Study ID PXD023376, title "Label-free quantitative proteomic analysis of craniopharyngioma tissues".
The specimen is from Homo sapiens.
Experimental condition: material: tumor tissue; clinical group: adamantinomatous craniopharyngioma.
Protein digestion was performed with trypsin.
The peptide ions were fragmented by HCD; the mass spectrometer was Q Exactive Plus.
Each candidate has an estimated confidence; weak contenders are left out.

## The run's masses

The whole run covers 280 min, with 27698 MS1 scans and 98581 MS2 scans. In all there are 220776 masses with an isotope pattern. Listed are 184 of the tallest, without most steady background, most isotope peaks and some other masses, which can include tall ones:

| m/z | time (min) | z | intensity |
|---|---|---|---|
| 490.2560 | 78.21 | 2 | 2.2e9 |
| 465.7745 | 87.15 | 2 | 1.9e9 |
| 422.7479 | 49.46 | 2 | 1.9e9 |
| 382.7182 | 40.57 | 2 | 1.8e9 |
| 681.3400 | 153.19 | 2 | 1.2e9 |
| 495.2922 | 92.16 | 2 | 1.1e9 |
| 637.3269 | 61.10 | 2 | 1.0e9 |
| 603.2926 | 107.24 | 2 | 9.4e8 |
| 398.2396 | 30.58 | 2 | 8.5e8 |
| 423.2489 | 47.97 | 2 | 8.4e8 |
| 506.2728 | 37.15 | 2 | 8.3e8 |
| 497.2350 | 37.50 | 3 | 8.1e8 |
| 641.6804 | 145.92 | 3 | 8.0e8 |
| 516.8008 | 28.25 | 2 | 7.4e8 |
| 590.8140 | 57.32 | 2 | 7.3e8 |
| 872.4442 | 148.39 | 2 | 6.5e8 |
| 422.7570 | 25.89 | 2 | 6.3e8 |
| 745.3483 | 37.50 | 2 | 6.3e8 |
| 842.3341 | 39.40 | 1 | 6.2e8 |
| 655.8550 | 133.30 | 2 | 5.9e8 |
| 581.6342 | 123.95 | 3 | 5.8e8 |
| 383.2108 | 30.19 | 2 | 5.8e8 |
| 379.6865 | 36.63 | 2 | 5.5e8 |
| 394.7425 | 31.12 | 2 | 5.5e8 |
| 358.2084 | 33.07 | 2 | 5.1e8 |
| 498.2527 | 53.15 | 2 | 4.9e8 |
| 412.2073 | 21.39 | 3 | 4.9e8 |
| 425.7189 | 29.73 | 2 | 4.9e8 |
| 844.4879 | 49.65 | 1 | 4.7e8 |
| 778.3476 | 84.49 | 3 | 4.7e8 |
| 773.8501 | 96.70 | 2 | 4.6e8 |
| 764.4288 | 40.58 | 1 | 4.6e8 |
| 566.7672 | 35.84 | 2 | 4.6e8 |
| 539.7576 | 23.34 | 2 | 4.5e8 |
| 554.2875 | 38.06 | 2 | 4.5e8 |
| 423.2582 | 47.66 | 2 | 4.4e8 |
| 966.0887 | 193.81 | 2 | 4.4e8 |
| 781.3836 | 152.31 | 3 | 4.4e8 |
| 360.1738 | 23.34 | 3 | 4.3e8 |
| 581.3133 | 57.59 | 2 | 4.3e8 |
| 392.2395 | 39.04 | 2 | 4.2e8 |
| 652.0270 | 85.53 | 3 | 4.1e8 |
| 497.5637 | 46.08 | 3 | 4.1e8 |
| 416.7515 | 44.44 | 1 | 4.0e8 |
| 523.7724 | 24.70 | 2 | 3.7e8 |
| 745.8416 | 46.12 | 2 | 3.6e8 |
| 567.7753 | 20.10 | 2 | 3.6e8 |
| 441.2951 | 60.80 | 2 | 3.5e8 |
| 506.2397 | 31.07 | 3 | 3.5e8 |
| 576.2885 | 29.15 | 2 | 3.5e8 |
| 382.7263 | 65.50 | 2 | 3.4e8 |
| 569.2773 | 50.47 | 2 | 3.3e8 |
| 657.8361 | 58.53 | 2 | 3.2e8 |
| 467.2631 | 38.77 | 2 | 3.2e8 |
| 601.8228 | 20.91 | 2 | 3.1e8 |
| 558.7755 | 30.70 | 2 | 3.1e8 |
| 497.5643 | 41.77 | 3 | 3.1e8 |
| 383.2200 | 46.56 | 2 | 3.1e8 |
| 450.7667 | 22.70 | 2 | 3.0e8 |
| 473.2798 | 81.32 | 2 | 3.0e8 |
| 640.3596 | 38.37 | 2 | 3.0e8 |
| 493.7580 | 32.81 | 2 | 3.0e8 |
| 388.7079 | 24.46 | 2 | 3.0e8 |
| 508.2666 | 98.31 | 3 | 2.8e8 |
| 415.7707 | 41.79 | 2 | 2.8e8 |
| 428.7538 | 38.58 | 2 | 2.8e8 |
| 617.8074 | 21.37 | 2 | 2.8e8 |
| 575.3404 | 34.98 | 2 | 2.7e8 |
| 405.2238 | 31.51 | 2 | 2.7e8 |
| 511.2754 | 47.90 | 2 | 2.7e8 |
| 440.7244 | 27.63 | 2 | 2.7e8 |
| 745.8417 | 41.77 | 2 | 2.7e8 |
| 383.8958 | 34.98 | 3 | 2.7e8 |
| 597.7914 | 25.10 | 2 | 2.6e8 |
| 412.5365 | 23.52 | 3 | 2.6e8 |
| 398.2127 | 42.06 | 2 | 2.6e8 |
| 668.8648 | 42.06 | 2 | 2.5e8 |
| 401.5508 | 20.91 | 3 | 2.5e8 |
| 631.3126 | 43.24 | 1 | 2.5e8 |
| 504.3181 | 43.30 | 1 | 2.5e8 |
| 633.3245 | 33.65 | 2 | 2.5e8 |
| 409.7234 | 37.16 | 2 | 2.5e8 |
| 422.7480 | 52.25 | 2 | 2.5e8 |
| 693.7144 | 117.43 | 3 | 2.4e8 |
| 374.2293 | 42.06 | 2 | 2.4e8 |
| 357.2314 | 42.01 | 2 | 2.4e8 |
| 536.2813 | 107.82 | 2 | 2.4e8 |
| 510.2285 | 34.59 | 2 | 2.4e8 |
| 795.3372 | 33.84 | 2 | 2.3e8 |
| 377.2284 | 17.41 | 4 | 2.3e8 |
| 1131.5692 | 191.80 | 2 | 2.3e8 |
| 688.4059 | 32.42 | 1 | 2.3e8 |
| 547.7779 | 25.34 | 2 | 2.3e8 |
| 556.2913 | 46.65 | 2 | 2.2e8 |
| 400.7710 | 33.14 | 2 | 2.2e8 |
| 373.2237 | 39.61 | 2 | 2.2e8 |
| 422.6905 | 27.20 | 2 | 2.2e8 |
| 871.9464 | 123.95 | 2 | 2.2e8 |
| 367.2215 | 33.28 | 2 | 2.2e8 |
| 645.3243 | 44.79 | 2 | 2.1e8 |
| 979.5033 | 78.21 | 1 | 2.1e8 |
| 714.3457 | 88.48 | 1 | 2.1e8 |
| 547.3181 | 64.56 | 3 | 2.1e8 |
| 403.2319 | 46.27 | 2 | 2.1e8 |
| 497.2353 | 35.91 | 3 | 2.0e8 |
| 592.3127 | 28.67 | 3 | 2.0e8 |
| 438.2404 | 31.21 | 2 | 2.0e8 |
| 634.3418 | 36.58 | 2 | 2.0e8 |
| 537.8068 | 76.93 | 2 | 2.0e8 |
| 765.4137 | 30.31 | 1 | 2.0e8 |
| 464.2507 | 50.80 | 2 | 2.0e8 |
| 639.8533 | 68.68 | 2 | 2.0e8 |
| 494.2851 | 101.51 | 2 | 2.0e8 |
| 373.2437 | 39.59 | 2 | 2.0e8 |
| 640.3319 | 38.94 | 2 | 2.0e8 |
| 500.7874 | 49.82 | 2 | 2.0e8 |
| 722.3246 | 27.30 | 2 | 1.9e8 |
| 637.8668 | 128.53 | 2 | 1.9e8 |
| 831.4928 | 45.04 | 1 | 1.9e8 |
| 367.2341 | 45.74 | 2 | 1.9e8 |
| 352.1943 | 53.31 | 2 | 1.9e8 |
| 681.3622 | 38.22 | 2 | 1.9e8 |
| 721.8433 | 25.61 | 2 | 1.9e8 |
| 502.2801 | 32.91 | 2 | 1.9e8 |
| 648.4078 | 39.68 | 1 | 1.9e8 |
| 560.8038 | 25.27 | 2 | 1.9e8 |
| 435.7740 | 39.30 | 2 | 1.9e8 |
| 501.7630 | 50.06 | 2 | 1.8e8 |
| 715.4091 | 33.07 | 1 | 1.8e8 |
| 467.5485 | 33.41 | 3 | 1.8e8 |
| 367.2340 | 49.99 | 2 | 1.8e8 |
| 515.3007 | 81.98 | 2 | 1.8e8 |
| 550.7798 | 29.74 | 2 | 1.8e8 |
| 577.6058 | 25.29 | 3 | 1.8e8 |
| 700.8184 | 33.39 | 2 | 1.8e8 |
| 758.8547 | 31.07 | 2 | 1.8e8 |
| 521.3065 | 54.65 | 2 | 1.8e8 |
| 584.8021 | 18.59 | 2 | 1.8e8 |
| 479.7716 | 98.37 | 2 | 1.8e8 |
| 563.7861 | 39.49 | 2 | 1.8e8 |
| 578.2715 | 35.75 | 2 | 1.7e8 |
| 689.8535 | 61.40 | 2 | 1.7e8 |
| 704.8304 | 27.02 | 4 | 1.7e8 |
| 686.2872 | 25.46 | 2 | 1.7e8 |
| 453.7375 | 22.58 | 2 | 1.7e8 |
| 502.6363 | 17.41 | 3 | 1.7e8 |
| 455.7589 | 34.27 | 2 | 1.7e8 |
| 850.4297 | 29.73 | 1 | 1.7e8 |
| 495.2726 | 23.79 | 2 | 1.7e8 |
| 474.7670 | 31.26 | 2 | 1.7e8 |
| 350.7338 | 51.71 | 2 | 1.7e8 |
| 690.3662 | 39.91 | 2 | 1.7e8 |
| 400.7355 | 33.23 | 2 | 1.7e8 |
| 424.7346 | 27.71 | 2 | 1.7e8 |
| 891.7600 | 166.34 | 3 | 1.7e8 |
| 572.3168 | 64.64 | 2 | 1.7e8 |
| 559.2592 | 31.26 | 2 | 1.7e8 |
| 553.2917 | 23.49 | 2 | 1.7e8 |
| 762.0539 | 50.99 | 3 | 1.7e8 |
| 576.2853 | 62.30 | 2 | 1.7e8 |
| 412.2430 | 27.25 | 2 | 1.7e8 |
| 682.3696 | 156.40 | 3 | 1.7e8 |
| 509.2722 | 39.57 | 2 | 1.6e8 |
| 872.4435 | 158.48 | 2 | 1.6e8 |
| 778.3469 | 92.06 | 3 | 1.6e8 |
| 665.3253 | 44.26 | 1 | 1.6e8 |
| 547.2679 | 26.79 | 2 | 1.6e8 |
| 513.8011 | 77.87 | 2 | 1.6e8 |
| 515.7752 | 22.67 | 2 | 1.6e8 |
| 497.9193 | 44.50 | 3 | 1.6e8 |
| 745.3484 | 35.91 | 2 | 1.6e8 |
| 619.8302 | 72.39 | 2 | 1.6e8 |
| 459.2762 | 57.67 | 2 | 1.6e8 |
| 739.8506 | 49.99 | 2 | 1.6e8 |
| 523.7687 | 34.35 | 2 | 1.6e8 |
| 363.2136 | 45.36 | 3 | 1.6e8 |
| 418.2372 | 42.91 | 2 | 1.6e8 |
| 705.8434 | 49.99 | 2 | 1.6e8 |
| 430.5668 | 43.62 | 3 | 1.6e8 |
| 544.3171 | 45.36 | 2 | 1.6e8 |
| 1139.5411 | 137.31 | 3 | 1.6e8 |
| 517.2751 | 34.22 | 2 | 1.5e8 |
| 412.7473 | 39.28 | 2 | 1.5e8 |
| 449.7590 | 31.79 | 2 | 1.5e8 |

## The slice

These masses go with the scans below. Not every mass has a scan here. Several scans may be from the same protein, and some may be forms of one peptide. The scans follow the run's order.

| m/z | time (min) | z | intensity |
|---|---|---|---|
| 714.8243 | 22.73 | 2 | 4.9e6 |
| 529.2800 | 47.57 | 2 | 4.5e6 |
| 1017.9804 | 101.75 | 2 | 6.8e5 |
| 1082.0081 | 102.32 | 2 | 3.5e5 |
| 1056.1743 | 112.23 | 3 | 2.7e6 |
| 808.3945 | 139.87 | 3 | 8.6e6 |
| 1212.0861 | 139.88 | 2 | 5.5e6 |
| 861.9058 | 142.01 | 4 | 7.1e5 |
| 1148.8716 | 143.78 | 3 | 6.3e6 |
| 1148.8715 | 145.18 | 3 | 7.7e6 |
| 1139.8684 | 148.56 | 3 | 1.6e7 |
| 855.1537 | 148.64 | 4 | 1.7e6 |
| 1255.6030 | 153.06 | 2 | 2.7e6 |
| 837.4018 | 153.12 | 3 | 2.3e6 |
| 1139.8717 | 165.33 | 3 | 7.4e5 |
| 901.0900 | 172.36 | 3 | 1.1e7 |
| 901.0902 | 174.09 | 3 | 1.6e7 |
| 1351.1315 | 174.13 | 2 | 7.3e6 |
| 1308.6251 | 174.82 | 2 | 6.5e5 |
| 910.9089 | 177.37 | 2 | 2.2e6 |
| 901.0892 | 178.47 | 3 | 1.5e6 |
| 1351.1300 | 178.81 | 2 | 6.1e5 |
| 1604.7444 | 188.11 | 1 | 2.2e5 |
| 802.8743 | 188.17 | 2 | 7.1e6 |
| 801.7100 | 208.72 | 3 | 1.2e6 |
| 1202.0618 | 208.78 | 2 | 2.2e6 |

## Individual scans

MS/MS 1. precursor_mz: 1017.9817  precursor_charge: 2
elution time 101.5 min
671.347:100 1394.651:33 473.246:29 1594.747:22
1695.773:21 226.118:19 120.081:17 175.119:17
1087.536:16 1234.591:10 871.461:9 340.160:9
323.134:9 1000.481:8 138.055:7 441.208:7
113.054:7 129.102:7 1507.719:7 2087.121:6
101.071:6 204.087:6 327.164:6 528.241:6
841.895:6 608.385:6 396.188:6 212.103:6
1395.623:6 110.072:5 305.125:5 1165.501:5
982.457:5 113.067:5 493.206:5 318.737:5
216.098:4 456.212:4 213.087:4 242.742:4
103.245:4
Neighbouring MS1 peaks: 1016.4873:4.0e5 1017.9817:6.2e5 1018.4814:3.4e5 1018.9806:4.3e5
Peptide: NPQTSLC[+57.0215]FSESIPTPSNR
How sure: 99%
Protein: Somatotropin (GH1, P01241) (or a close relative)
Ion assignments: y1 (175.119), y4 (473.246), y6 (671.347), y8 (871.461), y10 (1087.536), y13 (1507.719), y14 (1594.747), b2 (212.103), b3 (340.160), b4 (441.208), b5 (528.241), b3-NH3 (323.134), int PQ (226.118), int PQT (327.164), Imm-Q (101.071), Imm-F (120.081)

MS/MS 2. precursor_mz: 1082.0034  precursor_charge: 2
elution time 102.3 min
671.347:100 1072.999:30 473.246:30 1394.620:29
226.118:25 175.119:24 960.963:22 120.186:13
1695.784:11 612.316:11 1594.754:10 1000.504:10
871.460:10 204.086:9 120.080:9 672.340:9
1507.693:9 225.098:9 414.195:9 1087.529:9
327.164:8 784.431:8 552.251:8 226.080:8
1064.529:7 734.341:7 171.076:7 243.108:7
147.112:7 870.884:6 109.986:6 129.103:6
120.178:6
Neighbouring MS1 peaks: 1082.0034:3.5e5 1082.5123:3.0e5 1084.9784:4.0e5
Relative to scan 1, this peptide measures about 128.04 Da heavier. The peaks in common include scan 1's y1, y4, y6, y8, y10 and y14.
Peptide: QNPQTSLC[+57.0215]FSESIPTPSNR
How sure: 99%
Protein: Somatotropin (GH1, P01241) (or a close relative)
Ion assignments: y1 (175.119), y4 (473.246), y6 (671.347), y7 (784.431), y8 (871.460), y9 (1000.504), y10 (1087.529), y12 (1394.620), y14 (1594.754), y15 (1695.784), y17^2 (960.963), b2 (243.108), b2-H2O (225.098), b2-NH3 (226.080), precursor-H2O^2 (1072.999), int PQ (226.118), int PQT (327.164), int PQTS (414.195), Imm-F (120.080)

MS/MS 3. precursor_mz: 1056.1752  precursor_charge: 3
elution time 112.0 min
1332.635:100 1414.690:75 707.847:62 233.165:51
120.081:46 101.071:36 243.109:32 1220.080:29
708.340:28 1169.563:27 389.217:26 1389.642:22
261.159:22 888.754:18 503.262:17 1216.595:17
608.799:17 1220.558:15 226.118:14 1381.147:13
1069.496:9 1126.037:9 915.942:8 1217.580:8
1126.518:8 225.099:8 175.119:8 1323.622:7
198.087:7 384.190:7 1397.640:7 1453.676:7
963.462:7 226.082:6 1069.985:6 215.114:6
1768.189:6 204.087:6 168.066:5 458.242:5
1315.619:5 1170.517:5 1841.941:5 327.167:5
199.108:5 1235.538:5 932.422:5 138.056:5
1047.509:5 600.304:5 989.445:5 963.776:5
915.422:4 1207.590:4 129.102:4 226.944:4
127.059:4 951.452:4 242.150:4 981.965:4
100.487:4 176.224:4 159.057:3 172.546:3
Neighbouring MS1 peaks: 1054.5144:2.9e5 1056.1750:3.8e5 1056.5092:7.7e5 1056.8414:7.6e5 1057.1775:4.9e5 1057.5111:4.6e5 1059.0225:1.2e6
Peptide: FLQNPQTSLC[+57.0215]FSESIPTPSNREETQQK
How sure: 90%
Protein: Somatotropin (GH1, P01241)
Ion assignments: y10 (1216.595), y10^2 (608.799), y12 (1414.690), y12^2 (707.847), y16^2 (915.942), y18^2 (1069.496), y19^2 (1126.037), y20^2 (1169.563), y21^2 (1220.080), y23^2 (1332.635), y24^2 (1389.642), y25^2 (1453.676), b2 (261.159), b3 (389.217), b4 (503.262), b5 (600.304), y1-H2O (129.102), y24-NH3^2 (1381.147), b23-NH3^2 (1323.622), a2 (233.165), int PT (199.108), int QN-CO (215.114), int PQ (226.118), int LQ (242.150), int QN (243.109), int PQT (327.167), Imm-Q (101.071), Imm-F (120.081)

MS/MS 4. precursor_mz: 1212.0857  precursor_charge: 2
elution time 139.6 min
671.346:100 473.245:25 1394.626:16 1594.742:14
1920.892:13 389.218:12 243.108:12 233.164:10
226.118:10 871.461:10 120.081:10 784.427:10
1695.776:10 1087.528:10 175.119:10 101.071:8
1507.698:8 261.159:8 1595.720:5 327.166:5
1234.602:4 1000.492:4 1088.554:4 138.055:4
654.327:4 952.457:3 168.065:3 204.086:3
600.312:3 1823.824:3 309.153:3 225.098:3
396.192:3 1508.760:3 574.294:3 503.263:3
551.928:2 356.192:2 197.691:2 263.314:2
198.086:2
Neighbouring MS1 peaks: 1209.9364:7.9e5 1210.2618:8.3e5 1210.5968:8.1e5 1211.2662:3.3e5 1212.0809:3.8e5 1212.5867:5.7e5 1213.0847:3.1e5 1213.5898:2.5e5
Compared with scan 2, this peptide measures about 260.16 Da heavier. Shared peaks include scan 2's y6, y7, y8, y9, y10, y12, y14 and y15. Shifted by that mass: scan 2's b2 to 503.263 (b4 here).
Peptide: FLQNPQTSLC[+57.0215]FSESIPTPSNR
How sure: 99%
Protein: Somatotropin (GH1, P01241) (or a close relative)
Ion assignments: y1 (175.119), y4 (473.245), y5 (574.294), y6 (671.346), y7 (784.427), y8 (871.461), y9 (1000.492), y10 (1087.528), y11 (1234.602), y12 (1394.626), y13 (1507.698), y14 (1594.742), y15 (1695.776), y16 (1823.824), y17 (1920.892), b2 (261.159), b3 (389.218), b4 (503.263), b5 (600.312), y6-NH3 (654.327), y17-NH3^2 (952.457), a2 (233.164), int PQ (226.118), int QN (243.108), int PQT-H2O (309.153), int PQT (327.166), int LQN (356.192), Imm-Q (101.071), Imm-F (120.081)

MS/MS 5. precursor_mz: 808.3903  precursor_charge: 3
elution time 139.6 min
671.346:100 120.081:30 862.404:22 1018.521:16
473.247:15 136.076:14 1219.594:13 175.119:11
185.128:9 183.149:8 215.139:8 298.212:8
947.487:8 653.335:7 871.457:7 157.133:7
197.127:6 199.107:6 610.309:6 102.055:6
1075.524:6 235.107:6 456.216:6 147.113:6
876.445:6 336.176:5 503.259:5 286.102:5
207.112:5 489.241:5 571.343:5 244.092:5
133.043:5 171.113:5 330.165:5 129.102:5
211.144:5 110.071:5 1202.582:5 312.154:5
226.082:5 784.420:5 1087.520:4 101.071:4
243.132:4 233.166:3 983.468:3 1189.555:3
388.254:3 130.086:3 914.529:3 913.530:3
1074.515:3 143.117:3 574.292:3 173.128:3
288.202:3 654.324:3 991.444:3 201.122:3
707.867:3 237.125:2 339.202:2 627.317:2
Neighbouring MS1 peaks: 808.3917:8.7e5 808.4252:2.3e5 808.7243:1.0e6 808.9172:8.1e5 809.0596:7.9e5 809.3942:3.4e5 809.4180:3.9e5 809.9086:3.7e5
Same neutral mass as scan 4, at another charge and at about the same time. The peaks in common include that scan's b4, y1, y4, y5, y6, y7, y8 and y10.
Peptide: FLQNPQTSLC[+57.0215]FSESIPTPSNR
How sure: 90%
Protein: Somatotropin (GH1, P01241) (or a close relative)
Ion assignments: y1 (175.119), y4 (473.247), y4^2 (237.125), y5 (574.292), y6 (671.346), y6^2 (336.176), y7 (784.420), y8 (871.457), y10 (1087.520), b4 (503.259), b10 (1189.555), y4-NH3 (456.216), y6-H2O (653.335), y6-NH3 (654.324), y9-NH3 (983.468), a2 (233.166), int PT-CO (171.113), int SL-CO (173.128), int IP-CO (183.149), int PT (199.107), int SL (201.122), int FS-CO (207.112), int IP (211.144), int FS (235.107), int ESI-H2O (312.154), int ESI (330.165), Imm-Q (101.071), Imm-E (102.055), Imm-F (120.081), Imm-C(cam) (133.043)

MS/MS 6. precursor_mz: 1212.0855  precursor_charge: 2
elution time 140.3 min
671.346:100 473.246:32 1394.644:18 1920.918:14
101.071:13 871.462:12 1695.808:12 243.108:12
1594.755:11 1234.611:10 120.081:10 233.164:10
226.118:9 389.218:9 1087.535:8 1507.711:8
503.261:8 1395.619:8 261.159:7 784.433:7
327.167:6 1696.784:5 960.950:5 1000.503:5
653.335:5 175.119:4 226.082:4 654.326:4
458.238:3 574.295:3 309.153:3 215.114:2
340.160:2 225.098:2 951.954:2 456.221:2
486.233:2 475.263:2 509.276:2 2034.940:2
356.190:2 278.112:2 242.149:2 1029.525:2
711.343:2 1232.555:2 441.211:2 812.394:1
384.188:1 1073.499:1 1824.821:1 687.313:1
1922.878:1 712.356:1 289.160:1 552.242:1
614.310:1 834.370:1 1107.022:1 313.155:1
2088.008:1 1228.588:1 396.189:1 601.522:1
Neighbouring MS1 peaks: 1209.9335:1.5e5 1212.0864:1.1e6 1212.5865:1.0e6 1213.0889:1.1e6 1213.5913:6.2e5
Same precursor as scan 4. Recurring here: that scan's y9, y10, y11, y12, y13, y14, y15 and y17.
Peptide: FLQNPQTSLC[+57.0215]FSESIPTPSNR
How sure: 99%
Protein: Somatotropin (GH1, P01241) (or a close relative)
Ion assignments: y1 (175.119), y2 (289.160), y4 (473.246), y5 (574.295), y6 (671.346), y7 (784.433), y8 (871.462), y9 (1000.503), y10 (1087.535), y11 (1234.611), y12 (1394.644), y13 (1507.711), y14 (1594.755), y15 (1695.808), y17 (1920.918), y17^2 (960.950), y18 (2034.940), b2 (261.159), b3 (389.218), b4 (503.261), b9 (1029.525), y4-NH3 (456.221), y6-H2O (653.335), y6-NH3 (654.326), y17-H2O^2 (951.954), y19-NH3^2 (1073.499), b4-NH3 (486.233), b6-NH3 (711.343), b7-NH3 (812.394), a2 (233.164), a4 (475.263), int QN-CO (215.114), int PQ (226.118), int LQ (242.149), int QN (243.108), int PQT-H2O (309.153), int PQT (327.167), int QNP (340.160), int LQN (356.190), int NPQT (441.211), int PQTSLC[+57.0215] (687.313), Imm-Q (101.071), Imm-F (120.081)

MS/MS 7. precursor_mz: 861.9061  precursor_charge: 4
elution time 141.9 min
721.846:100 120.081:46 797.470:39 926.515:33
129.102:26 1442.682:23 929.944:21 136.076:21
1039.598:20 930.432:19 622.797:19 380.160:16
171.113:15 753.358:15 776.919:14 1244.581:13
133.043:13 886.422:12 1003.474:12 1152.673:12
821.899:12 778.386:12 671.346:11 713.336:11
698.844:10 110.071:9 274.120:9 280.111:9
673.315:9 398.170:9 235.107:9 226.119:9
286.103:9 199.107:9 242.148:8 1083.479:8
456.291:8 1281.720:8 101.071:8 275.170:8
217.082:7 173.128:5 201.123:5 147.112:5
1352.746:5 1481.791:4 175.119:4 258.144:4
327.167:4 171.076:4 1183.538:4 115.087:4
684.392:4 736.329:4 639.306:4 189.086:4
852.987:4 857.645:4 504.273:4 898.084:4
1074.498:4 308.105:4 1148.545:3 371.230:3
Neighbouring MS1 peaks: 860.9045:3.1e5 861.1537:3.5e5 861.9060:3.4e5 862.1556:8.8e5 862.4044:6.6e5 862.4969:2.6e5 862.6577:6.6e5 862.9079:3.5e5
Peptide: YSFLQNPQTSLC[+57.0215]FSESIPTPS[+27.9949]NREETQQK
How sure: 75%
Other candidates: YSFLQNPQTSLC[+57.0215]FSESIPTPSNREET[+27.9949]QQK, probability 5%
The doubt is over which residue is modified.
Protein: Somatotropin (GH1, P01241), if the peptide is right
Ion assignments for the first candidate: y1 (147.112), y2 (275.170), y4 (504.273), y10 (1244.581), y10^2 (622.797), y11^2 (673.315), y12 (1442.682), y12^2 (721.846), y13^2 (778.386), y14^2 (821.899), y15^2 (886.422), y16^2 (929.944), y17^2 (1003.474), y18^2 (1083.479), y20^2 (1183.538), y23^3 (898.084), b3 (398.170), b5 (639.306), b6 (753.358), y1-H2O (129.102), y2-NH3 (258.144), y12-NH3^2 (713.336), y18-H2O^2 (1074.498), b3-H2O (380.160), b6-NH3 (736.329), b10-H2O (1148.545), precursor-NH3^4 (857.645), int TS-H2O (171.076), int PT-CO (171.113), int SL-CO (173.128), int TS (189.086), int PT (199.107), int SL (201.123), int SE (217.082), int PQ (226.119), int SF (235.107), int LQ (242.148), int LC[+57.0215] (274.120), int C[+57.0215]F-CO (280.111), int C[+57.0215]F (308.105), int PQT (327.167), Imm-Q (101.071), Imm-F (120.081), Imm-C(cam) (133.043), Imm-Y (136.076)

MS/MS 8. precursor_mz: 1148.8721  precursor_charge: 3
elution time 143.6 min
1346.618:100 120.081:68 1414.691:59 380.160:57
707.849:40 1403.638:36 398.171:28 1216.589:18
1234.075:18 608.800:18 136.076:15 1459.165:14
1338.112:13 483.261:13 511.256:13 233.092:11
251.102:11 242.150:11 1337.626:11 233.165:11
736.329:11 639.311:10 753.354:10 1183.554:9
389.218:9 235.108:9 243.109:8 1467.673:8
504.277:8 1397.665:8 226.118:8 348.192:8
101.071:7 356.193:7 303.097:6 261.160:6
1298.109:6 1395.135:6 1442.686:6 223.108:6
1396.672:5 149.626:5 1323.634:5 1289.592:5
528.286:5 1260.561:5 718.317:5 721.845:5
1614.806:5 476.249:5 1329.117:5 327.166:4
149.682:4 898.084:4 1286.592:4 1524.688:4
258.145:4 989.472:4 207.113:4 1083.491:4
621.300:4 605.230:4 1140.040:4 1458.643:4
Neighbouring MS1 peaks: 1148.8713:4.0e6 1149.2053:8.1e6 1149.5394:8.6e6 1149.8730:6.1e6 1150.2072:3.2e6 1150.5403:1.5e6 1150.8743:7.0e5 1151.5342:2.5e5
Peptide: YSFLQNPQTSLC[+57.0215]FS[+27.9949]ESIPTPSNREETQQK
How sure: 35%
Protein: Somatotropin (GH1, P01241), if the peptide is right
Ion assignments: y4 (504.277), y10 (1216.589), y10^2 (608.800), y12 (1414.691), y12^2 (707.849), y14 (1614.806), y18^2 (1083.491), y19^2 (1140.040), y20^2 (1183.554), y21^2 (1234.075), y22^2 (1298.109), y23^2 (1346.618), y24^2 (1403.638), y25^2 (1467.673), b2 (251.102), b3 (398.171), b4 (511.256), b5 (639.311), b6 (753.354), y2-NH3 (258.145), y12-H2O (1396.672), y12-NH3 (1397.665), y22-NH3^2 (1289.592), y23-H2O^2 (1337.626), y23-NH3^2 (1338.112), y24-NH3^2 (1395.135), y25-NH3^2 (1459.165), b2-H2O (233.092), b3-H2O (380.160), b5-H2O (621.300), b6-NH3 (736.329), a2 (223.108), a4 (483.261), int SF-CO (207.113), int PQ (226.118), int FL-CO (233.165), int SF (235.108), int LQ (242.150), int QN (243.109), int FL (261.160), int PQT (327.166), int SFL (348.192), int LQN (356.193), int FLQ (389.218), int SFLQ (476.249), Imm-Q (101.071), Imm-F (120.081), Imm-Y (136.076)

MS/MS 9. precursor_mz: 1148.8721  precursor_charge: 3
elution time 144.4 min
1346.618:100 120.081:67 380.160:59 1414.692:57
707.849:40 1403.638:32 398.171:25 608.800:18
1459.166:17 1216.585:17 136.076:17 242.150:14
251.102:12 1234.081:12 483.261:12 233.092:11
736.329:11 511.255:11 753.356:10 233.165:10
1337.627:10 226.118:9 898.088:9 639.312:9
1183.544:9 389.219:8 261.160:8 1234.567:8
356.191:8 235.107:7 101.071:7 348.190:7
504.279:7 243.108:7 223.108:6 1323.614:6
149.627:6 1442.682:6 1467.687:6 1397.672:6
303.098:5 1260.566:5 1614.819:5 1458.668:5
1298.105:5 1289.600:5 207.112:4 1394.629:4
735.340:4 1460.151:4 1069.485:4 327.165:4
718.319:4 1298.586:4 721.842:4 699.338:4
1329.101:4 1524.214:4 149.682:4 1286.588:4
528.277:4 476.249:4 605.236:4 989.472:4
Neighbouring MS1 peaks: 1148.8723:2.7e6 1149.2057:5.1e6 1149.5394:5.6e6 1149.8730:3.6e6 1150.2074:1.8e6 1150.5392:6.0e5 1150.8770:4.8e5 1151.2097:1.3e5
Relative to scan 3, the neutral mass is about 278.09 Da heavier. The peaks in common include that scan's y10, y10^2, y12, y12^2 and y18^2.
Peptide: YSFLQNPQTS[+27.9949]LC[+57.0215]FSESIPTPSNREETQQK
How sure: 80%
Protein: Somatotropin (GH1, P01241), if the peptide is right
Ion assignments: y4 (504.279), y10 (1216.585), y10^2 (608.800), y12 (1414.692), y12^2 (707.849), y14 (1614.819), y17^2 (989.472), y18^2 (1069.485), y20^2 (1183.544), y21^2 (1234.081), y22^2 (1298.105), y23^2 (1346.618), y24^2 (1403.638), y25^2 (1467.687), y26^2 (1524.214), b2 (251.102), b3 (398.171), b4 (511.255), b5 (639.312), b6 (753.356), y12-NH3 (1397.672), y12-NH3^2 (699.338), y23-H2O^2 (1337.627), y24-H2O^2 (1394.629), y25-H2O^2 (1458.668), y25-NH3^2 (1459.166), b2-H2O (233.092), b3-H2O (380.160), b6-H2O (735.340), b6-NH3 (736.329), b11-H2O (1289.600), a2 (223.108), a4 (483.261), int SF-CO (207.112), int PQ (226.118), int FL-CO (233.165), int SF (235.107), int LQ (242.150), int QN (243.108), int FL (261.160), int PQT (327.165), int SFL (348.190), int LQN (356.191), int FLQ (389.219), int SFLQ (476.249), Imm-Q (101.071), Imm-F (120.081), Imm-Y (136.076)

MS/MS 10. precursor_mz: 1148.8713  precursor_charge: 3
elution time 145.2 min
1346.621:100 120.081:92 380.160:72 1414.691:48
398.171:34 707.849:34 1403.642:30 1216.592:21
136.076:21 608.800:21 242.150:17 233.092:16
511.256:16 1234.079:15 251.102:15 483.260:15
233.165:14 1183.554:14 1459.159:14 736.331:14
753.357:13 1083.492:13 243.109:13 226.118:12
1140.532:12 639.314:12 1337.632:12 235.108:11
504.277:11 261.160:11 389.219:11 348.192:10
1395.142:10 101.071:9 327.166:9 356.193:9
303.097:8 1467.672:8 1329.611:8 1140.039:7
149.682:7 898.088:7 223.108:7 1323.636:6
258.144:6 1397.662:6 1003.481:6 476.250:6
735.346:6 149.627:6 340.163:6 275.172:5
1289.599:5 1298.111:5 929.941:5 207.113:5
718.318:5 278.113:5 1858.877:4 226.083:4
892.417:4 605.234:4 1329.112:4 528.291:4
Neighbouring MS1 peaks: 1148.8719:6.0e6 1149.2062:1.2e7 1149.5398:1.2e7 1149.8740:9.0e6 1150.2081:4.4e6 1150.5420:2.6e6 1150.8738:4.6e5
Peptide: YSFLQNPQTSLC[+57.0215]FSES[+27.9949]IPTPSNREETQQK
How sure: 45%
Other candidates: YSFLQNPQTSLC[+57.0215]FS[+27.9949]ESIPTPSNREETQQK, probability 45%
The doubt is over which residue is modified.
Protein: Somatotropin (GH1, P01241)
Ion assignments for the first candidate: y2 (275.172), y4 (504.277), y10 (1216.592), y10^2 (608.800), y12 (1414.691), y12^2 (707.849), y16 (1858.877), y16^2 (929.941), y17^2 (1003.481), y18^2 (1083.492), y19^2 (1140.039), y20^2 (1183.554), y21^2 (1234.079), y22^2 (1298.111), y23^2 (1346.621), y24^2 (1403.642), y25^2 (1467.672), b2 (251.102), b3 (398.171), b4 (511.256), b5 (639.314), b6 (753.357), y2-NH3 (258.144), y12-NH3 (1397.662), y22-NH3^2 (1289.599), y23-H2O^2 (1337.632), y24-NH3^2 (1395.142), y25-NH3^2 (1459.159), b2-H2O (233.092), b3-H2O (380.160), b6-H2O (735.346), b6-NH3 (736.331), a2 (223.108), a4 (483.260), int SF-CO (207.113), int PQ (226.118), int FL-CO (233.165), int SF (235.108), int LQ (242.150), int QN (243.109), int FL (261.160), int PQT (327.166), int QNP (340.163), int SFL (348.192), int LQN (356.193), int FLQ (389.219), int SFLQ (476.250), Imm-Q (101.071), Imm-F (120.081), Imm-Y (136.076), y19^2 13C (1140.532)

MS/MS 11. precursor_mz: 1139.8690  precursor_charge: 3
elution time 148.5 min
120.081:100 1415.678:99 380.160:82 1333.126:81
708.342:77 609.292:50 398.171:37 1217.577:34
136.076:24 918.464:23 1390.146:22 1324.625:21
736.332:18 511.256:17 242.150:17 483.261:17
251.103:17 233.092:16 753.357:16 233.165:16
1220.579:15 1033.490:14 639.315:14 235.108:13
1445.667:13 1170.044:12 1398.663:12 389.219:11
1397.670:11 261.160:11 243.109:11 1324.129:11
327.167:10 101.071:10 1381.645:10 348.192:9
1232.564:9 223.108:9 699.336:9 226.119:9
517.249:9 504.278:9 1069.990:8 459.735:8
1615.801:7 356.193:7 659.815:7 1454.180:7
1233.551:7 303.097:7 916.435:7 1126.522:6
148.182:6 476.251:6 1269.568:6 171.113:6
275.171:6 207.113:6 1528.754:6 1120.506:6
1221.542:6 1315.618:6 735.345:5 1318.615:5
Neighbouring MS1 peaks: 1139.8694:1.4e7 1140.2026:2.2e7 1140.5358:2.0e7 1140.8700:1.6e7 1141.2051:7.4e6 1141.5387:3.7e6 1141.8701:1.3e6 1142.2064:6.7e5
Peptide: YSFLQNPQTSLC[+57.0215]FSESIPTPSN[+0.9840]REETQQK
How sure: 99%
Protein: Somatotropin (GH1, P01241)
Ion assignments: y2 (275.171), y4 (504.278), y7 (918.464), y7^2 (459.735), y8 (1033.490), y8^2 (517.249), y10 (1217.577), y10^2 (609.292), y11 (1318.615), y11^2 (659.815), y12 (1415.678), y12^2 (708.342), y13 (1528.754), y14 (1615.801), y16^2 (916.435), y18^2 (1069.990), y19^2 (1126.522), y20^2 (1170.044), y21^2 (1220.579), y23^2 (1333.126), y24^2 (1390.146), y25^2 (1454.180), b2 (251.103), b3 (398.171), b4 (511.256), b5 (639.315), b6 (753.357), y12-H2O (1397.670), y12-NH3 (1398.663), y12-H2O^2 (699.336), y23-H2O^2 (1324.129), y24-NH3^2 (1381.645), y25-NH3^2 (1445.667), b2-H2O (233.092), b3-H2O (380.160), b6-H2O (735.345), b6-NH3 (736.332), a2 (223.108), a4 (483.261), int SF-CO (207.113), int PQ (226.119), int FL-CO (233.165), int SF (235.108), int LQ (242.150), int QN (243.109), int FL (261.160), int PQT (327.167), int SFL (348.192), int LQN (356.193), int FLQ (389.219), int SFLQ (476.251), Imm-Q (101.071), Imm-F (120.081), Imm-Y (136.076), y23-H2O^2 13C (1324.625)

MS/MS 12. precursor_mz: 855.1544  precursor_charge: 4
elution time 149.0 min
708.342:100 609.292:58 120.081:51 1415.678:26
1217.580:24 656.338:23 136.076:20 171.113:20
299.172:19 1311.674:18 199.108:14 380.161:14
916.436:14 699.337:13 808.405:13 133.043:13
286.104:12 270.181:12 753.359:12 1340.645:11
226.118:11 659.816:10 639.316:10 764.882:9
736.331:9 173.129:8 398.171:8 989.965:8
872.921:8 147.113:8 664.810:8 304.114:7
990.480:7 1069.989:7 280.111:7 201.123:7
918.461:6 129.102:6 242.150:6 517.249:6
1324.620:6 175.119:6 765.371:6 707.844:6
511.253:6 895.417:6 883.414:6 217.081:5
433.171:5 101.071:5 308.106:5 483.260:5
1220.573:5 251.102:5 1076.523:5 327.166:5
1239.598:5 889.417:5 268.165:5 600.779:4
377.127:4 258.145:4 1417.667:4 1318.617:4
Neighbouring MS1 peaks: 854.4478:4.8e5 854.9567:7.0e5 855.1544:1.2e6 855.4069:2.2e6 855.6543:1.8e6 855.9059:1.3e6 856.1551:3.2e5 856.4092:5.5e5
The same neutral mass as scan 11, in a different charge state. Shared peaks include that scan's y10^2, y11, y11^2, y12, y12^2, y16^2, y18^2 and y21^2.
Peptide: YSFLQNPQTSLC[+57.0215]FSESIPTPSN[+0.9840]REETQQK
How sure: 90%
Protein: Somatotropin (GH1, P01241)
Ion assignments: y1 (147.113), y7 (918.461), y8^2 (517.249), y10 (1217.580), y10^2 (609.292), y11 (1318.617), y11^2 (659.816), y12 (1415.678), y12^2 (708.342), y13^2 (764.882), y14^2 (808.405), y15^2 (872.921), y16^2 (916.436), y17^2 (989.965), y18^2 (1069.989), y21^2 (1220.573), b2 (251.102), b3 (398.171), b4 (511.253), b5 (639.316), b6 (753.359), y1-H2O (129.102), y2-NH3 (258.145), y10-NH3^2 (600.779), y12-H2O^2 (699.337), y23-NH3^2 (1324.620), b3-H2O (380.161), b6-NH3 (736.331), a4 (483.260), int PT-CO (171.113), int SL-CO (173.129), int PT (199.108), int SL (201.123), int SE (217.081), int PQ (226.118), int LQ (242.150), int C[+57.0215]F-CO (280.111), int SES-H2O (286.104), int SES (304.114), int C[+57.0215]F (308.106), int PQT (327.166), Imm-Q (101.071), Imm-F (120.081), Imm-C(cam) (133.043), Imm-Y (136.076)

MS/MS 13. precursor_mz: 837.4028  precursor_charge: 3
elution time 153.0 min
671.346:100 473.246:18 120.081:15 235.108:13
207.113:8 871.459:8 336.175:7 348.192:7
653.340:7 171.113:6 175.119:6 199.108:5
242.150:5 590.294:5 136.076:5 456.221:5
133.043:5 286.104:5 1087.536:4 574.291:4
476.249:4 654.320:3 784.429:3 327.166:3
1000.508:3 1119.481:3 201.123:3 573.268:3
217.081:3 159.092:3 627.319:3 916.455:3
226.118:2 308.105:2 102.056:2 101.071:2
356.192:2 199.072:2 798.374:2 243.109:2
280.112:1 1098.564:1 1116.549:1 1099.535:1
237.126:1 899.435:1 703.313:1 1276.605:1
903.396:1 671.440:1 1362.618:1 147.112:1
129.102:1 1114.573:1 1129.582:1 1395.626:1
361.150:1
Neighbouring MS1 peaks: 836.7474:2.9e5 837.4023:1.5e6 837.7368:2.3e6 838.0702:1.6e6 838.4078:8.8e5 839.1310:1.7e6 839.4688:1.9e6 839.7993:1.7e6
Against scan 4, the neutral mass is about 87.03 Da heavier. Recurring here: scan 4's y1, y4, y5, y6, y7, y8, y9 and y10. Shifted by that mass: that scan's b2 to 348.192 (b3 here), b3 to 476.249 (b4 here), b4 to 590.294 (b5 here).
Peptide: SFLQNPQTSLC[+57.0215]FSESIPTPSNR
How sure: 99%
Protein: Somatotropin (GH1, P01241) (or a close relative)
Ion assignments: y1 (175.119), y4 (473.246), y4^2 (237.126), y5 (574.291), y6 (671.346), y6^2 (336.175), y7 (784.429), y8 (871.459), y9 (1000.508), y10 (1087.536), b2 (235.108), b3 (348.192), b4 (476.249), b5 (590.294), b8 (916.455), b11 (1276.605), y4-NH3 (456.221), y6-H2O (653.340), y6-NH3 (654.320), y6-H2O^2 (327.166), b5-NH3 (573.268), b7-NH3 (798.374), b8-NH3 (899.435), b10-H2O (1098.564), b10-NH3 (1099.535), a2 (207.113), int PT-CO (171.113), int SE-H2O (199.072), int PT (199.108), int SL (201.123), int SE (217.081), int PQ (226.118), int LQ (242.150), int QN (243.109), int C[+57.0215]F-CO (280.112), int C[+57.0215]F (308.105), int LQN (356.192), Imm-Q (101.071), Imm-E (102.056), Imm-F (120.081), Imm-C(cam) (133.043)

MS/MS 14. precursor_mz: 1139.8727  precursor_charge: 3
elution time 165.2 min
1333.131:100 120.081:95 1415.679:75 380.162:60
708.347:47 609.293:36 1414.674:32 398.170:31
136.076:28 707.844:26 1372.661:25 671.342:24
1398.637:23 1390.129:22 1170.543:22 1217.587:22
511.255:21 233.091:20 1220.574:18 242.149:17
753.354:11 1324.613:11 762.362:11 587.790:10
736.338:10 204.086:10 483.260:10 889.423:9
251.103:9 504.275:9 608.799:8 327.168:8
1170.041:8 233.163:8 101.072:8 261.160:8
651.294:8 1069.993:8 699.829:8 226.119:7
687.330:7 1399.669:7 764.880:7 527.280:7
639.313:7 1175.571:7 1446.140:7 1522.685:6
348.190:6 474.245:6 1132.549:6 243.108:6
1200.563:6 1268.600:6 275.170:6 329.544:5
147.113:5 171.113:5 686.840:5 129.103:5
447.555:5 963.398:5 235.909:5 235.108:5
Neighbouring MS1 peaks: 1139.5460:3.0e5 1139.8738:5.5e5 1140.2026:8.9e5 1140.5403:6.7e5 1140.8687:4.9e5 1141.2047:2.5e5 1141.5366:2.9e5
Same neutral mass as scan 12, at another charge, but 16 min later. The peaks in common include scan 12's y1, y10, y10^2, y12, y12^2, y13^2, y18^2 and y21^2.
Peptide: YSFLQNPQTSLC[+57.0215]FSESIPTPSN[+0.9840]REETQQK
How sure: 90%
Protein: Somatotropin (GH1, P01241)
Ion assignments: y1 (147.113), y2 (275.170), y4 (504.275), y6 (762.362), y10 (1217.587), y10^2 (609.293), y12 (1415.679), y12^2 (708.347), y13^2 (764.880), y18^2 (1069.993), y20^2 (1170.041), y21^2 (1220.574), y23^2 (1333.131), y24^2 (1390.129), b2 (251.103), b3 (398.170), b4 (511.255), b5 (639.313), b6 (753.354), y1-H2O (129.103), y10-NH3 (1200.563), y11-NH3^2 (651.294), y12-NH3 (1398.637), y12-NH3^2 (699.829), y23-NH3^2 (1324.613), b2-H2O (233.091), b3-H2O (380.162), b6-NH3 (736.338), a4 (483.260), int PQ (226.119), int FL-CO (233.163), int SF (235.108), int LQ (242.149), int QN (243.108), int FL (261.160), int PQT (327.168), int SFL (348.190), int PQTSL (527.280), Imm-Q (101.072), Imm-F (120.081), Imm-Y (136.076), y20^2 13C (1170.543)

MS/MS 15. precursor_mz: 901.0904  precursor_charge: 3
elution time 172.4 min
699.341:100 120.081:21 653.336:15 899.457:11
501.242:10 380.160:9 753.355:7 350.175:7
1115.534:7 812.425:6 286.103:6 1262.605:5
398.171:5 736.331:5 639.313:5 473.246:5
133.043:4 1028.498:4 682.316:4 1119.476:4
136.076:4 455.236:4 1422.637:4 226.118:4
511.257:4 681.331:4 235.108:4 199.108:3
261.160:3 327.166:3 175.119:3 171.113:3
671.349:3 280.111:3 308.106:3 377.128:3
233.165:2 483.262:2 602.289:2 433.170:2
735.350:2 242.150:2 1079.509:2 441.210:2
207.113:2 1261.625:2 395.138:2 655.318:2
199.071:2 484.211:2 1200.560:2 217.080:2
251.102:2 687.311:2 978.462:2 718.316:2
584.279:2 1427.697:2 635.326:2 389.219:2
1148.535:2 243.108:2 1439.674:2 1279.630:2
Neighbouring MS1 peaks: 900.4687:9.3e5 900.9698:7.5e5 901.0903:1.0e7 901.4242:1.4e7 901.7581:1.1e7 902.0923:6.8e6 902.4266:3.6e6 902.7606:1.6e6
Peptide: YSFLQNPQTSLC[+57.0215]FSESIPTPS[+27.9949]NR
How sure: 50%
Other candidates: YSFLQNPQTSLC[+57.0215]FSESIPT[+27.9949]PSNR, probability 40%
The doubt is over which residue is modified.
Protein: Somatotropin (GH1, P01241) (or a close relative)
Ion assignments for the first candidate: y1 (175.119), y4 (501.242), y5 (602.289), y6 (699.341), y6^2 (350.175), y7 (812.425), y8 (899.457), y9 (1028.498), y10 (1115.534), y11 (1262.605), y12 (1422.637), b2 (251.102), b3 (398.171), b4 (511.257), b5 (639.313), b6 (753.355), b8 (978.462), b9 (1079.509), b11 (1279.630), b12 (1439.674), y4-NH3 (484.211), y5-H2O (584.279), y6-H2O (681.331), y6-NH3 (682.316), b3-H2O (380.160), b6-H2O (735.350), b6-NH3 (736.331), b10-H2O (1148.535), b11-H2O (1261.625), a4 (483.262), int PT-CO (171.113), int SE-H2O (199.071), int PT (199.108), int SF-CO (207.113), int SE (217.080), int PQ (226.118), int FL-CO (233.165), int SF (235.108), int LQ (242.150), int QN (243.108), int FL (261.160), int C[+57.0215]F-CO (280.111), int C[+57.0215]F (308.106), int PQT (327.166), int C[+57.0215]FS-H2O (377.128), int FLQ (389.219), int C[+57.0215]FS (395.138), int NPQT (441.210), int PQTSLC[+57.0215] (687.311), Imm-F (120.081), Imm-C(cam) (133.043), Imm-Y (136.076)

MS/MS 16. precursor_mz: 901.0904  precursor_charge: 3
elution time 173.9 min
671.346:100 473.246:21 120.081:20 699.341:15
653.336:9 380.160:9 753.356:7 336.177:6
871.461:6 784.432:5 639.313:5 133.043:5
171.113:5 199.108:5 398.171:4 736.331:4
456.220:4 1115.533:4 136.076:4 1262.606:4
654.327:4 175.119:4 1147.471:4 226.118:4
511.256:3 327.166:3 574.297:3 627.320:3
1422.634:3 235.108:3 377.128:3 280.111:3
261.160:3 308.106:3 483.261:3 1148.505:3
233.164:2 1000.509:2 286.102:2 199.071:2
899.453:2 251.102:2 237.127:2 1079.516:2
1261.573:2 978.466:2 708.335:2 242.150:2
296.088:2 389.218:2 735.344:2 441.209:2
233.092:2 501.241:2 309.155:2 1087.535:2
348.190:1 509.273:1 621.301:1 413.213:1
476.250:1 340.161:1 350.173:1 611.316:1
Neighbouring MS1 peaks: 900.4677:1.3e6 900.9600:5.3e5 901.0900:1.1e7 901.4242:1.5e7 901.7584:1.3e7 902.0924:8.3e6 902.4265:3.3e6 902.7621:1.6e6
Relative to scan 13, the neutral mass is about 191.06 Da heavier. Recurring here: that scan's y4, y4^2, y5, y6, y6^2, y7, y8 and y9.
Peptide: YSFLQNPQTSLC[+57.0215]FS[+27.9949]ESIPTPSNR
How sure: 85%
Protein: Somatotropin (GH1, P01241) (or a close relative)
Ion assignments: y1 (175.119), y4 (473.246), y4^2 (237.127), y5 (574.297), y6 (671.346), y6^2 (336.177), y7 (784.432), y8 (871.461), y9 (1000.509), y10 (1115.533), y11 (1262.606), y12 (1422.634), b2 (251.102), b3 (398.171), b4 (511.256), b5 (639.313), b6 (753.356), b8 (978.466), b9 (1079.516), y4-NH3 (456.220), y6-H2O (653.336), y6-NH3 (654.327), b2-H2O (233.092), b3-H2O (380.160), b5-H2O (621.301), b6-H2O (735.344), b6-NH3 (736.331), a4 (483.261), a5 (611.316), int PT-CO (171.113), int PT (199.108), int PQ (226.118), int FL-CO (233.164), int SF (235.108), int LQ (242.150), int FL (261.160), int C[+57.0215]F-CO (280.111), int C[+57.0215]F (308.106), int PQT-H2O (309.155), int PQT (327.166), int QNP (340.161), int SFL (348.190), int FLQ (389.218), int NPQT (441.209), int SFLQ (476.250), Imm-F (120.081), Imm-C(cam) (133.043), Imm-Y (136.076)

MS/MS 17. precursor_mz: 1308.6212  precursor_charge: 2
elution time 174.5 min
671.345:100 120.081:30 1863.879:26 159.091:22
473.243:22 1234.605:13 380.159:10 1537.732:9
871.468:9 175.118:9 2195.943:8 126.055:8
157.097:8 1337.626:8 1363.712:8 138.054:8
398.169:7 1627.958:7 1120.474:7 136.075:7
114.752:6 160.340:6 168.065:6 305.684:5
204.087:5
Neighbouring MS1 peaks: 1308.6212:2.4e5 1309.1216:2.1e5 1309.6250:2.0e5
Relative to scan 16, the neutral mass is about 85.02 Da lighter. The peaks in common include scan 16's b3, y1, y4, y6 and y8. Shifted by that mass: scan 16's y12 to 1337.626.
Peptide: YSFLQNPQTSLCFSESIPTPSNR
How sure: 90%
Protein: Somatotropin (GH1, P01241) (or a close relative)
Ion assignments: y1 (175.118), y4 (473.243), y6 (671.345), y8 (871.468), y11 (1234.605), y12 (1337.626), y14 (1537.732), y17 (1863.879), b3 (398.169), b3-H2O (380.159), Imm-F (120.081), Imm-Y (136.075)

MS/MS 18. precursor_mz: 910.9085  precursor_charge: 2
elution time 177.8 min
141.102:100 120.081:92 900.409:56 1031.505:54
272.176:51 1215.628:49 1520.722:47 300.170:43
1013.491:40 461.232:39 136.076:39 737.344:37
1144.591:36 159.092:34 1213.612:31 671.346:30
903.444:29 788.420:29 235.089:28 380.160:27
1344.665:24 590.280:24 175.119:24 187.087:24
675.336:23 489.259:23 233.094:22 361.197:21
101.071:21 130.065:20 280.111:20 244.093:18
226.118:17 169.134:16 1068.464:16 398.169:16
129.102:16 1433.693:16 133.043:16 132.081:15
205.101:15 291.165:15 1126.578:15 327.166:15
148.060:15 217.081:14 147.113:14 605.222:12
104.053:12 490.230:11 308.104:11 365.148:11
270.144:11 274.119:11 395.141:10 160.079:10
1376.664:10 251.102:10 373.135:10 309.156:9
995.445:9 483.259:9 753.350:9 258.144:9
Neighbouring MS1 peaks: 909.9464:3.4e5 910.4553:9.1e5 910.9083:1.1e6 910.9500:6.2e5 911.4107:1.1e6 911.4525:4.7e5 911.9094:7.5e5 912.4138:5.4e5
Relative to scan 16, this peptide measures about 880.45 Da lighter. Recurring here: scan 16's b2, b3 and b6. Moved by the same mass: scan 16's y10 to 235.089 (y2 here).
Peptide: YSFLQNPQTSLC[+57.0215]FSE
How sure: 75%
Protein: Somatotropin (GH1, P01241) (or a close relative), if the peptide is right
Ion assignments: y1 (148.060), y2 (235.089), y9 (1068.464), b2 (251.102), b3 (398.169), b6 (753.350), y2-H2O (217.081), b2-H2O (233.094), b3-H2O (380.160), Imm-Q (101.071), Imm-F (120.081), Imm-C(cam) (133.043), Imm-Y (136.076)

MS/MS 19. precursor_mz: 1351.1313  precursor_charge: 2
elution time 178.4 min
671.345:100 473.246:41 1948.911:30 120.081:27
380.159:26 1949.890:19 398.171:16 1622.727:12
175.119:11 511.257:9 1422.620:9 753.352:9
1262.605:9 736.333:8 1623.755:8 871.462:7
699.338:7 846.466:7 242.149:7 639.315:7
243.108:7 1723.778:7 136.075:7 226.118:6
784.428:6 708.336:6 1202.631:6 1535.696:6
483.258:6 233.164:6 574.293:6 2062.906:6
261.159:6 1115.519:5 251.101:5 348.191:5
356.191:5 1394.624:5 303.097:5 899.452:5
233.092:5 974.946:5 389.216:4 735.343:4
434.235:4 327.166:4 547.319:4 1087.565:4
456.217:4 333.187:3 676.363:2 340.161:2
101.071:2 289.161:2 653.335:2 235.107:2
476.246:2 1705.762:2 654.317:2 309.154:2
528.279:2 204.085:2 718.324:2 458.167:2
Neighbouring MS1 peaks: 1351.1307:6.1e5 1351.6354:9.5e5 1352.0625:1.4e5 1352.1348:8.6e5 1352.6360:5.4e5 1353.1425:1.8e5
The same neutral mass as scan 16, in a different charge state, but 5 min later. The peaks in common include that scan's y4, y5, y6, y7, y8, y10, y11 and y12.
Peptide: YSFLQNPQTSLC[+57.0215]FS[+27.9949]ESIPTPSNR
How sure: 50%
Other candidates: YSFLQNPQTSLC[+57.0215]FSES[+27.9949]IPTPSNR, probability 35%
The doubt is over which residue is modified.
Protein: Somatotropin (GH1, P01241) (or a close relative)
Ion assignments for the first candidate: y1 (175.119), y2 (289.161), y4 (473.246), y5 (574.293), y6 (671.345), y7 (784.428), y8 (871.462), y10 (1115.519), y11 (1262.605), y12 (1422.620), y13 (1535.696), y14 (1622.727), y15 (1723.778), y17 (1948.911), y17^2 (974.946), b2 (251.101), b3 (398.171), b4 (511.257), b5 (639.315), b6 (753.352), y4-NH3 (456.217), y6-H2O (653.335), y6-NH3 (654.317), y15-H2O (1705.762), b2-H2O (233.092), b3-H2O (380.159), b6-H2O (735.343), b6-NH3 (736.333), a4 (483.258), int PQ (226.118), int FL-CO (233.164), int SF (235.107), int LQ (242.149), int QN (243.108), int FL (261.159), int PQT-H2O (309.154), int PQT (327.166), int QNP (340.161), int SFL (348.191), int LQN (356.191), int FLQ (389.216), int SFLQ (476.246), Imm-Q (101.071), Imm-F (120.081), Imm-Y (136.075)

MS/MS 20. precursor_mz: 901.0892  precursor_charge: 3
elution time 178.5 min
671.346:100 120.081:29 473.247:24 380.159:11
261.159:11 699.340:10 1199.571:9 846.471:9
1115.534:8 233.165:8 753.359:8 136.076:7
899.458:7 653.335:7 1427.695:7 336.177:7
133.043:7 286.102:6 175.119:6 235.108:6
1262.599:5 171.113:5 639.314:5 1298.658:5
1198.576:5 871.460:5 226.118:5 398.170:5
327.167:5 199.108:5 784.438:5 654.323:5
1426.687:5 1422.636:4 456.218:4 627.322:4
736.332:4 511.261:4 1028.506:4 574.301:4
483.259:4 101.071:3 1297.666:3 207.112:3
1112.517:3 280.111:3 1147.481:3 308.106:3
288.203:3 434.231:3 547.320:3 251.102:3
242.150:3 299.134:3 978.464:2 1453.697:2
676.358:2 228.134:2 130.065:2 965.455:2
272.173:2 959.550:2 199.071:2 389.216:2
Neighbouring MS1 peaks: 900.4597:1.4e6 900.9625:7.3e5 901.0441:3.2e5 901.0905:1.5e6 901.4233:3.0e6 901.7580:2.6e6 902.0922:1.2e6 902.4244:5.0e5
Same precursor as scan 16, but 5 min later. A modification may sit on another residue here, which would move the fragments between the two sites. Recurring here: scan 16's y4, y5, y6, y6^2, y7, y10, y11 and y12.
Peptide: YSFLQNPQTSLC[+57.0215]FSES[+27.9949]IPTPSNR
How sure: 85%
Protein: Somatotropin (GH1, P01241) (or a close relative)
Ion assignments: y1 (175.119), y4 (473.247), y5 (574.301), y6 (671.346), y6^2 (336.177), y7 (784.438), y8 (899.458), y9 (1028.506), y10 (1115.534), y11 (1262.599), y12 (1422.636), b2 (251.102), b3 (398.170), b4 (511.261), b5 (639.314), b6 (753.359), b8 (978.464), y4-NH3 (456.218), y6-H2O (653.335), y6-NH3 (654.323), y6-H2O^2 (327.167), b3-H2O (380.159), b6-NH3 (736.332), a4 (483.259), int PT-CO (171.113), int PT (199.108), int SF-CO (207.112), int PQ (226.118), int FL-CO (233.165), int SF (235.108), int LQ (242.150), int FL (261.159), int C[+57.0215]F-CO (280.111), int PSN (299.134), int C[+57.0215]F (308.106), int FLQ (389.216), Imm-Q (101.071), Imm-F (120.081), Imm-C(cam) (133.043), Imm-Y (136.076)

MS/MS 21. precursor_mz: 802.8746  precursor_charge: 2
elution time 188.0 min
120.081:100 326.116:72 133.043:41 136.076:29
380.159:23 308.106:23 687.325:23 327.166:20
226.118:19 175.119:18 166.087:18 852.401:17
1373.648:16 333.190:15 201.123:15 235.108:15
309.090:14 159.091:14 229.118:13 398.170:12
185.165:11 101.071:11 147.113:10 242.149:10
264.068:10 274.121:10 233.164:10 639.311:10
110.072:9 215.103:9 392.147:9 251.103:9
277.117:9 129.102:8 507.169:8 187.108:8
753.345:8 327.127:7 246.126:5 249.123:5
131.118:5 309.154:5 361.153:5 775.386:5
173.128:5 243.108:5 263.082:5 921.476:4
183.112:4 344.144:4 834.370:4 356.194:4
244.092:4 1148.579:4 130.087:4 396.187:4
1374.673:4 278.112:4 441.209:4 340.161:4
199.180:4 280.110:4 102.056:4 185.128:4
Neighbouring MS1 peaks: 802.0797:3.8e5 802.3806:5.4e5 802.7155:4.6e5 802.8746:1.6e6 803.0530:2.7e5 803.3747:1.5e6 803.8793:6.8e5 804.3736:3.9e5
Against scan 20, the neutral mass is about 1096.51 Da lighter. Shared peaks include scan 20's b2, b3, b5 and b6. Moved by the same mass: that scan's y11 to 166.087 (y1 here), y12 to 326.116 (y2 here).
Peptide: YSFLQNPQTSLC[+57.0215]F
How sure: 99%
Protein: Somatotropin (GH1, P01241) (or a close relative)
Ion assignments: y1 (166.087), y2 (326.116), y7 (852.401), b2 (251.103), b3 (398.170), b5 (639.311), b6 (753.345), y2-H2O (308.106), y7-H2O (834.370), b3-H2O (380.159), int PQT-H2O (309.154), int PQT (327.166), int QNP (340.161), int LQN (356.194), int SLC[+57.0215] (361.153), int NPQT (441.209), Imm-Q (101.071), Imm-F (120.081), Imm-C(cam) (133.043), Imm-Y (136.076)

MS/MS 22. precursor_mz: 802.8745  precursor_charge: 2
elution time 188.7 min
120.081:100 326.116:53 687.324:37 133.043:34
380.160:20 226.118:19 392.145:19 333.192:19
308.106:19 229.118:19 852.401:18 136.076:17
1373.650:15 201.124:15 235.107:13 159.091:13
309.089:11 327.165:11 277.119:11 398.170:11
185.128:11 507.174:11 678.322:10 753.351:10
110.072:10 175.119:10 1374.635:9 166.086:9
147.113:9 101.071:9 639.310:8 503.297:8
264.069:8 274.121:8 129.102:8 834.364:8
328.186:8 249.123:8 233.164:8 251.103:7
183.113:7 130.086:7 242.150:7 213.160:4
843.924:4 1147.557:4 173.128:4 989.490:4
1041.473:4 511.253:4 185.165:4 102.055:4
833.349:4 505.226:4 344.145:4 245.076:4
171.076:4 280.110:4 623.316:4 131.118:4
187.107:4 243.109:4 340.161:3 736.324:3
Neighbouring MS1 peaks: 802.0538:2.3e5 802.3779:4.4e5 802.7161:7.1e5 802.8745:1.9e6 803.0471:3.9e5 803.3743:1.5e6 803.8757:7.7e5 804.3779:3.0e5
Same precursor as scan 21. The peaks in common include scan 21's b2, b3, b5, b6, y1, y2 and y7.
Peptide: YSFLQNPQTSLC[+57.0215]F
How sure: 99%
Protein: Somatotropin (GH1, P01241) (or a close relative)
Ion assignments: y1 (166.086), y2 (326.116), y7 (852.401), b2 (251.103), b3 (398.170), b4 (511.253), b5 (639.310), b6 (753.351), y2-H2O (308.106), b3-H2O (380.160), b6-NH3 (736.324), int PQT (327.165), int QNP (340.161), Imm-Q (101.071), Imm-F (120.081), Imm-C(cam) (133.043), Imm-Y (136.076)

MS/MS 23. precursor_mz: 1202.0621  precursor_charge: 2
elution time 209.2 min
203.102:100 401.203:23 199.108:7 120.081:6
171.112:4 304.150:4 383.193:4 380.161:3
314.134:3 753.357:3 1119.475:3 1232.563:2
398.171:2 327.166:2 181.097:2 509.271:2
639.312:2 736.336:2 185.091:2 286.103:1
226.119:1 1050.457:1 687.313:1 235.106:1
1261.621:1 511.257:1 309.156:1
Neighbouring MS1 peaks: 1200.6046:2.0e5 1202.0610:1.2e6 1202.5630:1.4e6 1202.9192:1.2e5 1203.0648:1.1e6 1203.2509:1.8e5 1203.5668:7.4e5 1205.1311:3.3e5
Compared with scan 21, this peptide measures about 798.38 Da heavier. Recurring here: that scan's b3, b5 and b6.
Peptide: YSFLQNPQTSLC[+57.0215]FSESIPTPS
How sure: 90%
Protein: Somatotropin (GH1, P01241) (or a close relative)
Ion assignments: y2 (203.102), y3 (304.150), y4 (401.203), b3 (398.171), b4 (511.257), b5 (639.312), b6 (753.357), y2-H2O (185.091), y4-H2O (383.193), b3-H2O (380.161), b6-NH3 (736.336), b11-H2O (1261.621), int PT-CO (171.112), int PT-H2O (181.097), int PT (199.108), int PQ (226.119), int SF (235.106), int PQT-H2O (309.156), int PQT (327.166), int PQTSLC[+57.0215] (687.313), Imm-F (120.081)

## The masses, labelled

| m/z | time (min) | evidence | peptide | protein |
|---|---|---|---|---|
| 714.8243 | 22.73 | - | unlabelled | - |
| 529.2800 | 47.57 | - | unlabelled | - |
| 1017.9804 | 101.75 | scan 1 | NPQTSLC[+57.0215]FSESIPTPSNR | GH1 (or a close relative) |
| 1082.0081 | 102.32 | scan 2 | QNPQTSLC[+57.0215]FSESIPTPSNR | GH1 (or a close relative) |
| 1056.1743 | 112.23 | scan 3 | FLQNPQTSLC[+57.0215]FSESIPTPSNREETQQK | GH1 |
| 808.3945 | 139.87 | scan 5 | FLQNPQTSLC[+57.0215]FSESIPTPSNR | GH1 (or a close relative) |
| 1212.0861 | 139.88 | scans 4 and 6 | FLQNPQTSLC[+57.0215]FSESIPTPSNR | GH1 (or a close relative) |
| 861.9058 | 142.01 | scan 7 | YSFLQNPQTSLC[+57.0215]FSESIPTPS[+27.9949]NREETQQK (uncertain) | GH1, if the peptide is right |
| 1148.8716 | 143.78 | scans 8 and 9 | YSFLQNPQTS[+27.9949]LC[+57.0215]FSESIPTPSNREETQQK (uncertain) | GH1, if the peptide is right |
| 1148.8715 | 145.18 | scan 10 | YSFLQNPQTSLC[+57.0215]FSES[+27.9949]IPTPSNREETQQK (site uncertain) | GH1 |
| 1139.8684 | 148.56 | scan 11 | YSFLQNPQTSLC[+57.0215]FSESIPTPSN[+0.9840]REETQQK | GH1 |
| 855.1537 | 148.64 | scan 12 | YSFLQNPQTSLC[+57.0215]FSESIPTPSN[+0.9840]REETQQK | GH1 |
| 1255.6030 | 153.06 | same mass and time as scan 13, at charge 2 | SFLQNPQTSLC[+57.0215]FSESIPTPSNR | GH1 (or a close relative) |
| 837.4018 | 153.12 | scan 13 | SFLQNPQTSLC[+57.0215]FSESIPTPSNR | GH1 (or a close relative) |
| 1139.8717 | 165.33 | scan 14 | YSFLQNPQTSLC[+57.0215]FSESIPTPSN[+0.9840]REETQQK | GH1 |
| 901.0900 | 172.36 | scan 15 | YSFLQNPQTSLC[+57.0215]FSESIPTPS[+27.9949]NR (site uncertain) | GH1 (or a close relative) |
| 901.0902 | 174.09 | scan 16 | YSFLQNPQTSLC[+57.0215]FS[+27.9949]ESIPTPSNR | GH1 (or a close relative) |
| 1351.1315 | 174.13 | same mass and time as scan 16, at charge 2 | YSFLQNPQTSLC[+57.0215]FS[+27.9949]ESIPTPSNR | GH1 (or a close relative) |
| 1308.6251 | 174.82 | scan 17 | YSFLQNPQTSLCFSESIPTPSNR | GH1 (or a close relative) |
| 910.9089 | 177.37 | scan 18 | YSFLQNPQTSLC[+57.0215]FSE (uncertain) | GH1 (or a close relative), if the peptide is right |
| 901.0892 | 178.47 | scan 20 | YSFLQNPQTSLC[+57.0215]FSES[+27.9949]IPTPSNR | GH1 (or a close relative) |
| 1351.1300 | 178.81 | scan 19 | YSFLQNPQTSLC[+57.0215]FS[+27.9949]ESIPTPSNR (site uncertain) | GH1 (or a close relative) |
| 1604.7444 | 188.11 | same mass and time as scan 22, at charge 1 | YSFLQNPQTSLC[+57.0215]F | GH1 (or a close relative) |
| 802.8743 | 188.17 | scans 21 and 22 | YSFLQNPQTSLC[+57.0215]F | GH1 (or a close relative) |
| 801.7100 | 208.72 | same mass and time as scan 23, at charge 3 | YSFLQNPQTSLC[+57.0215]FSESIPTPS | GH1 (or a close relative) |
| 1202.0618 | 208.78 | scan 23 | YSFLQNPQTSLC[+57.0215]FSESIPTPS | GH1 (or a close relative) |

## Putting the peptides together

- Scans 1, 2, 3, 4, 5, 6, 10, 11, 12, 13, 14, 15, 16, 17, 19, 20, 21, 22 and 23: 9 peptides of Somatotropin (GH1, P01241). These scans cover residues 68-96 of its 217 residues. 7 of the peptides could also come from a close relative. Scans 7, 8, 9 and 18 may belong here too.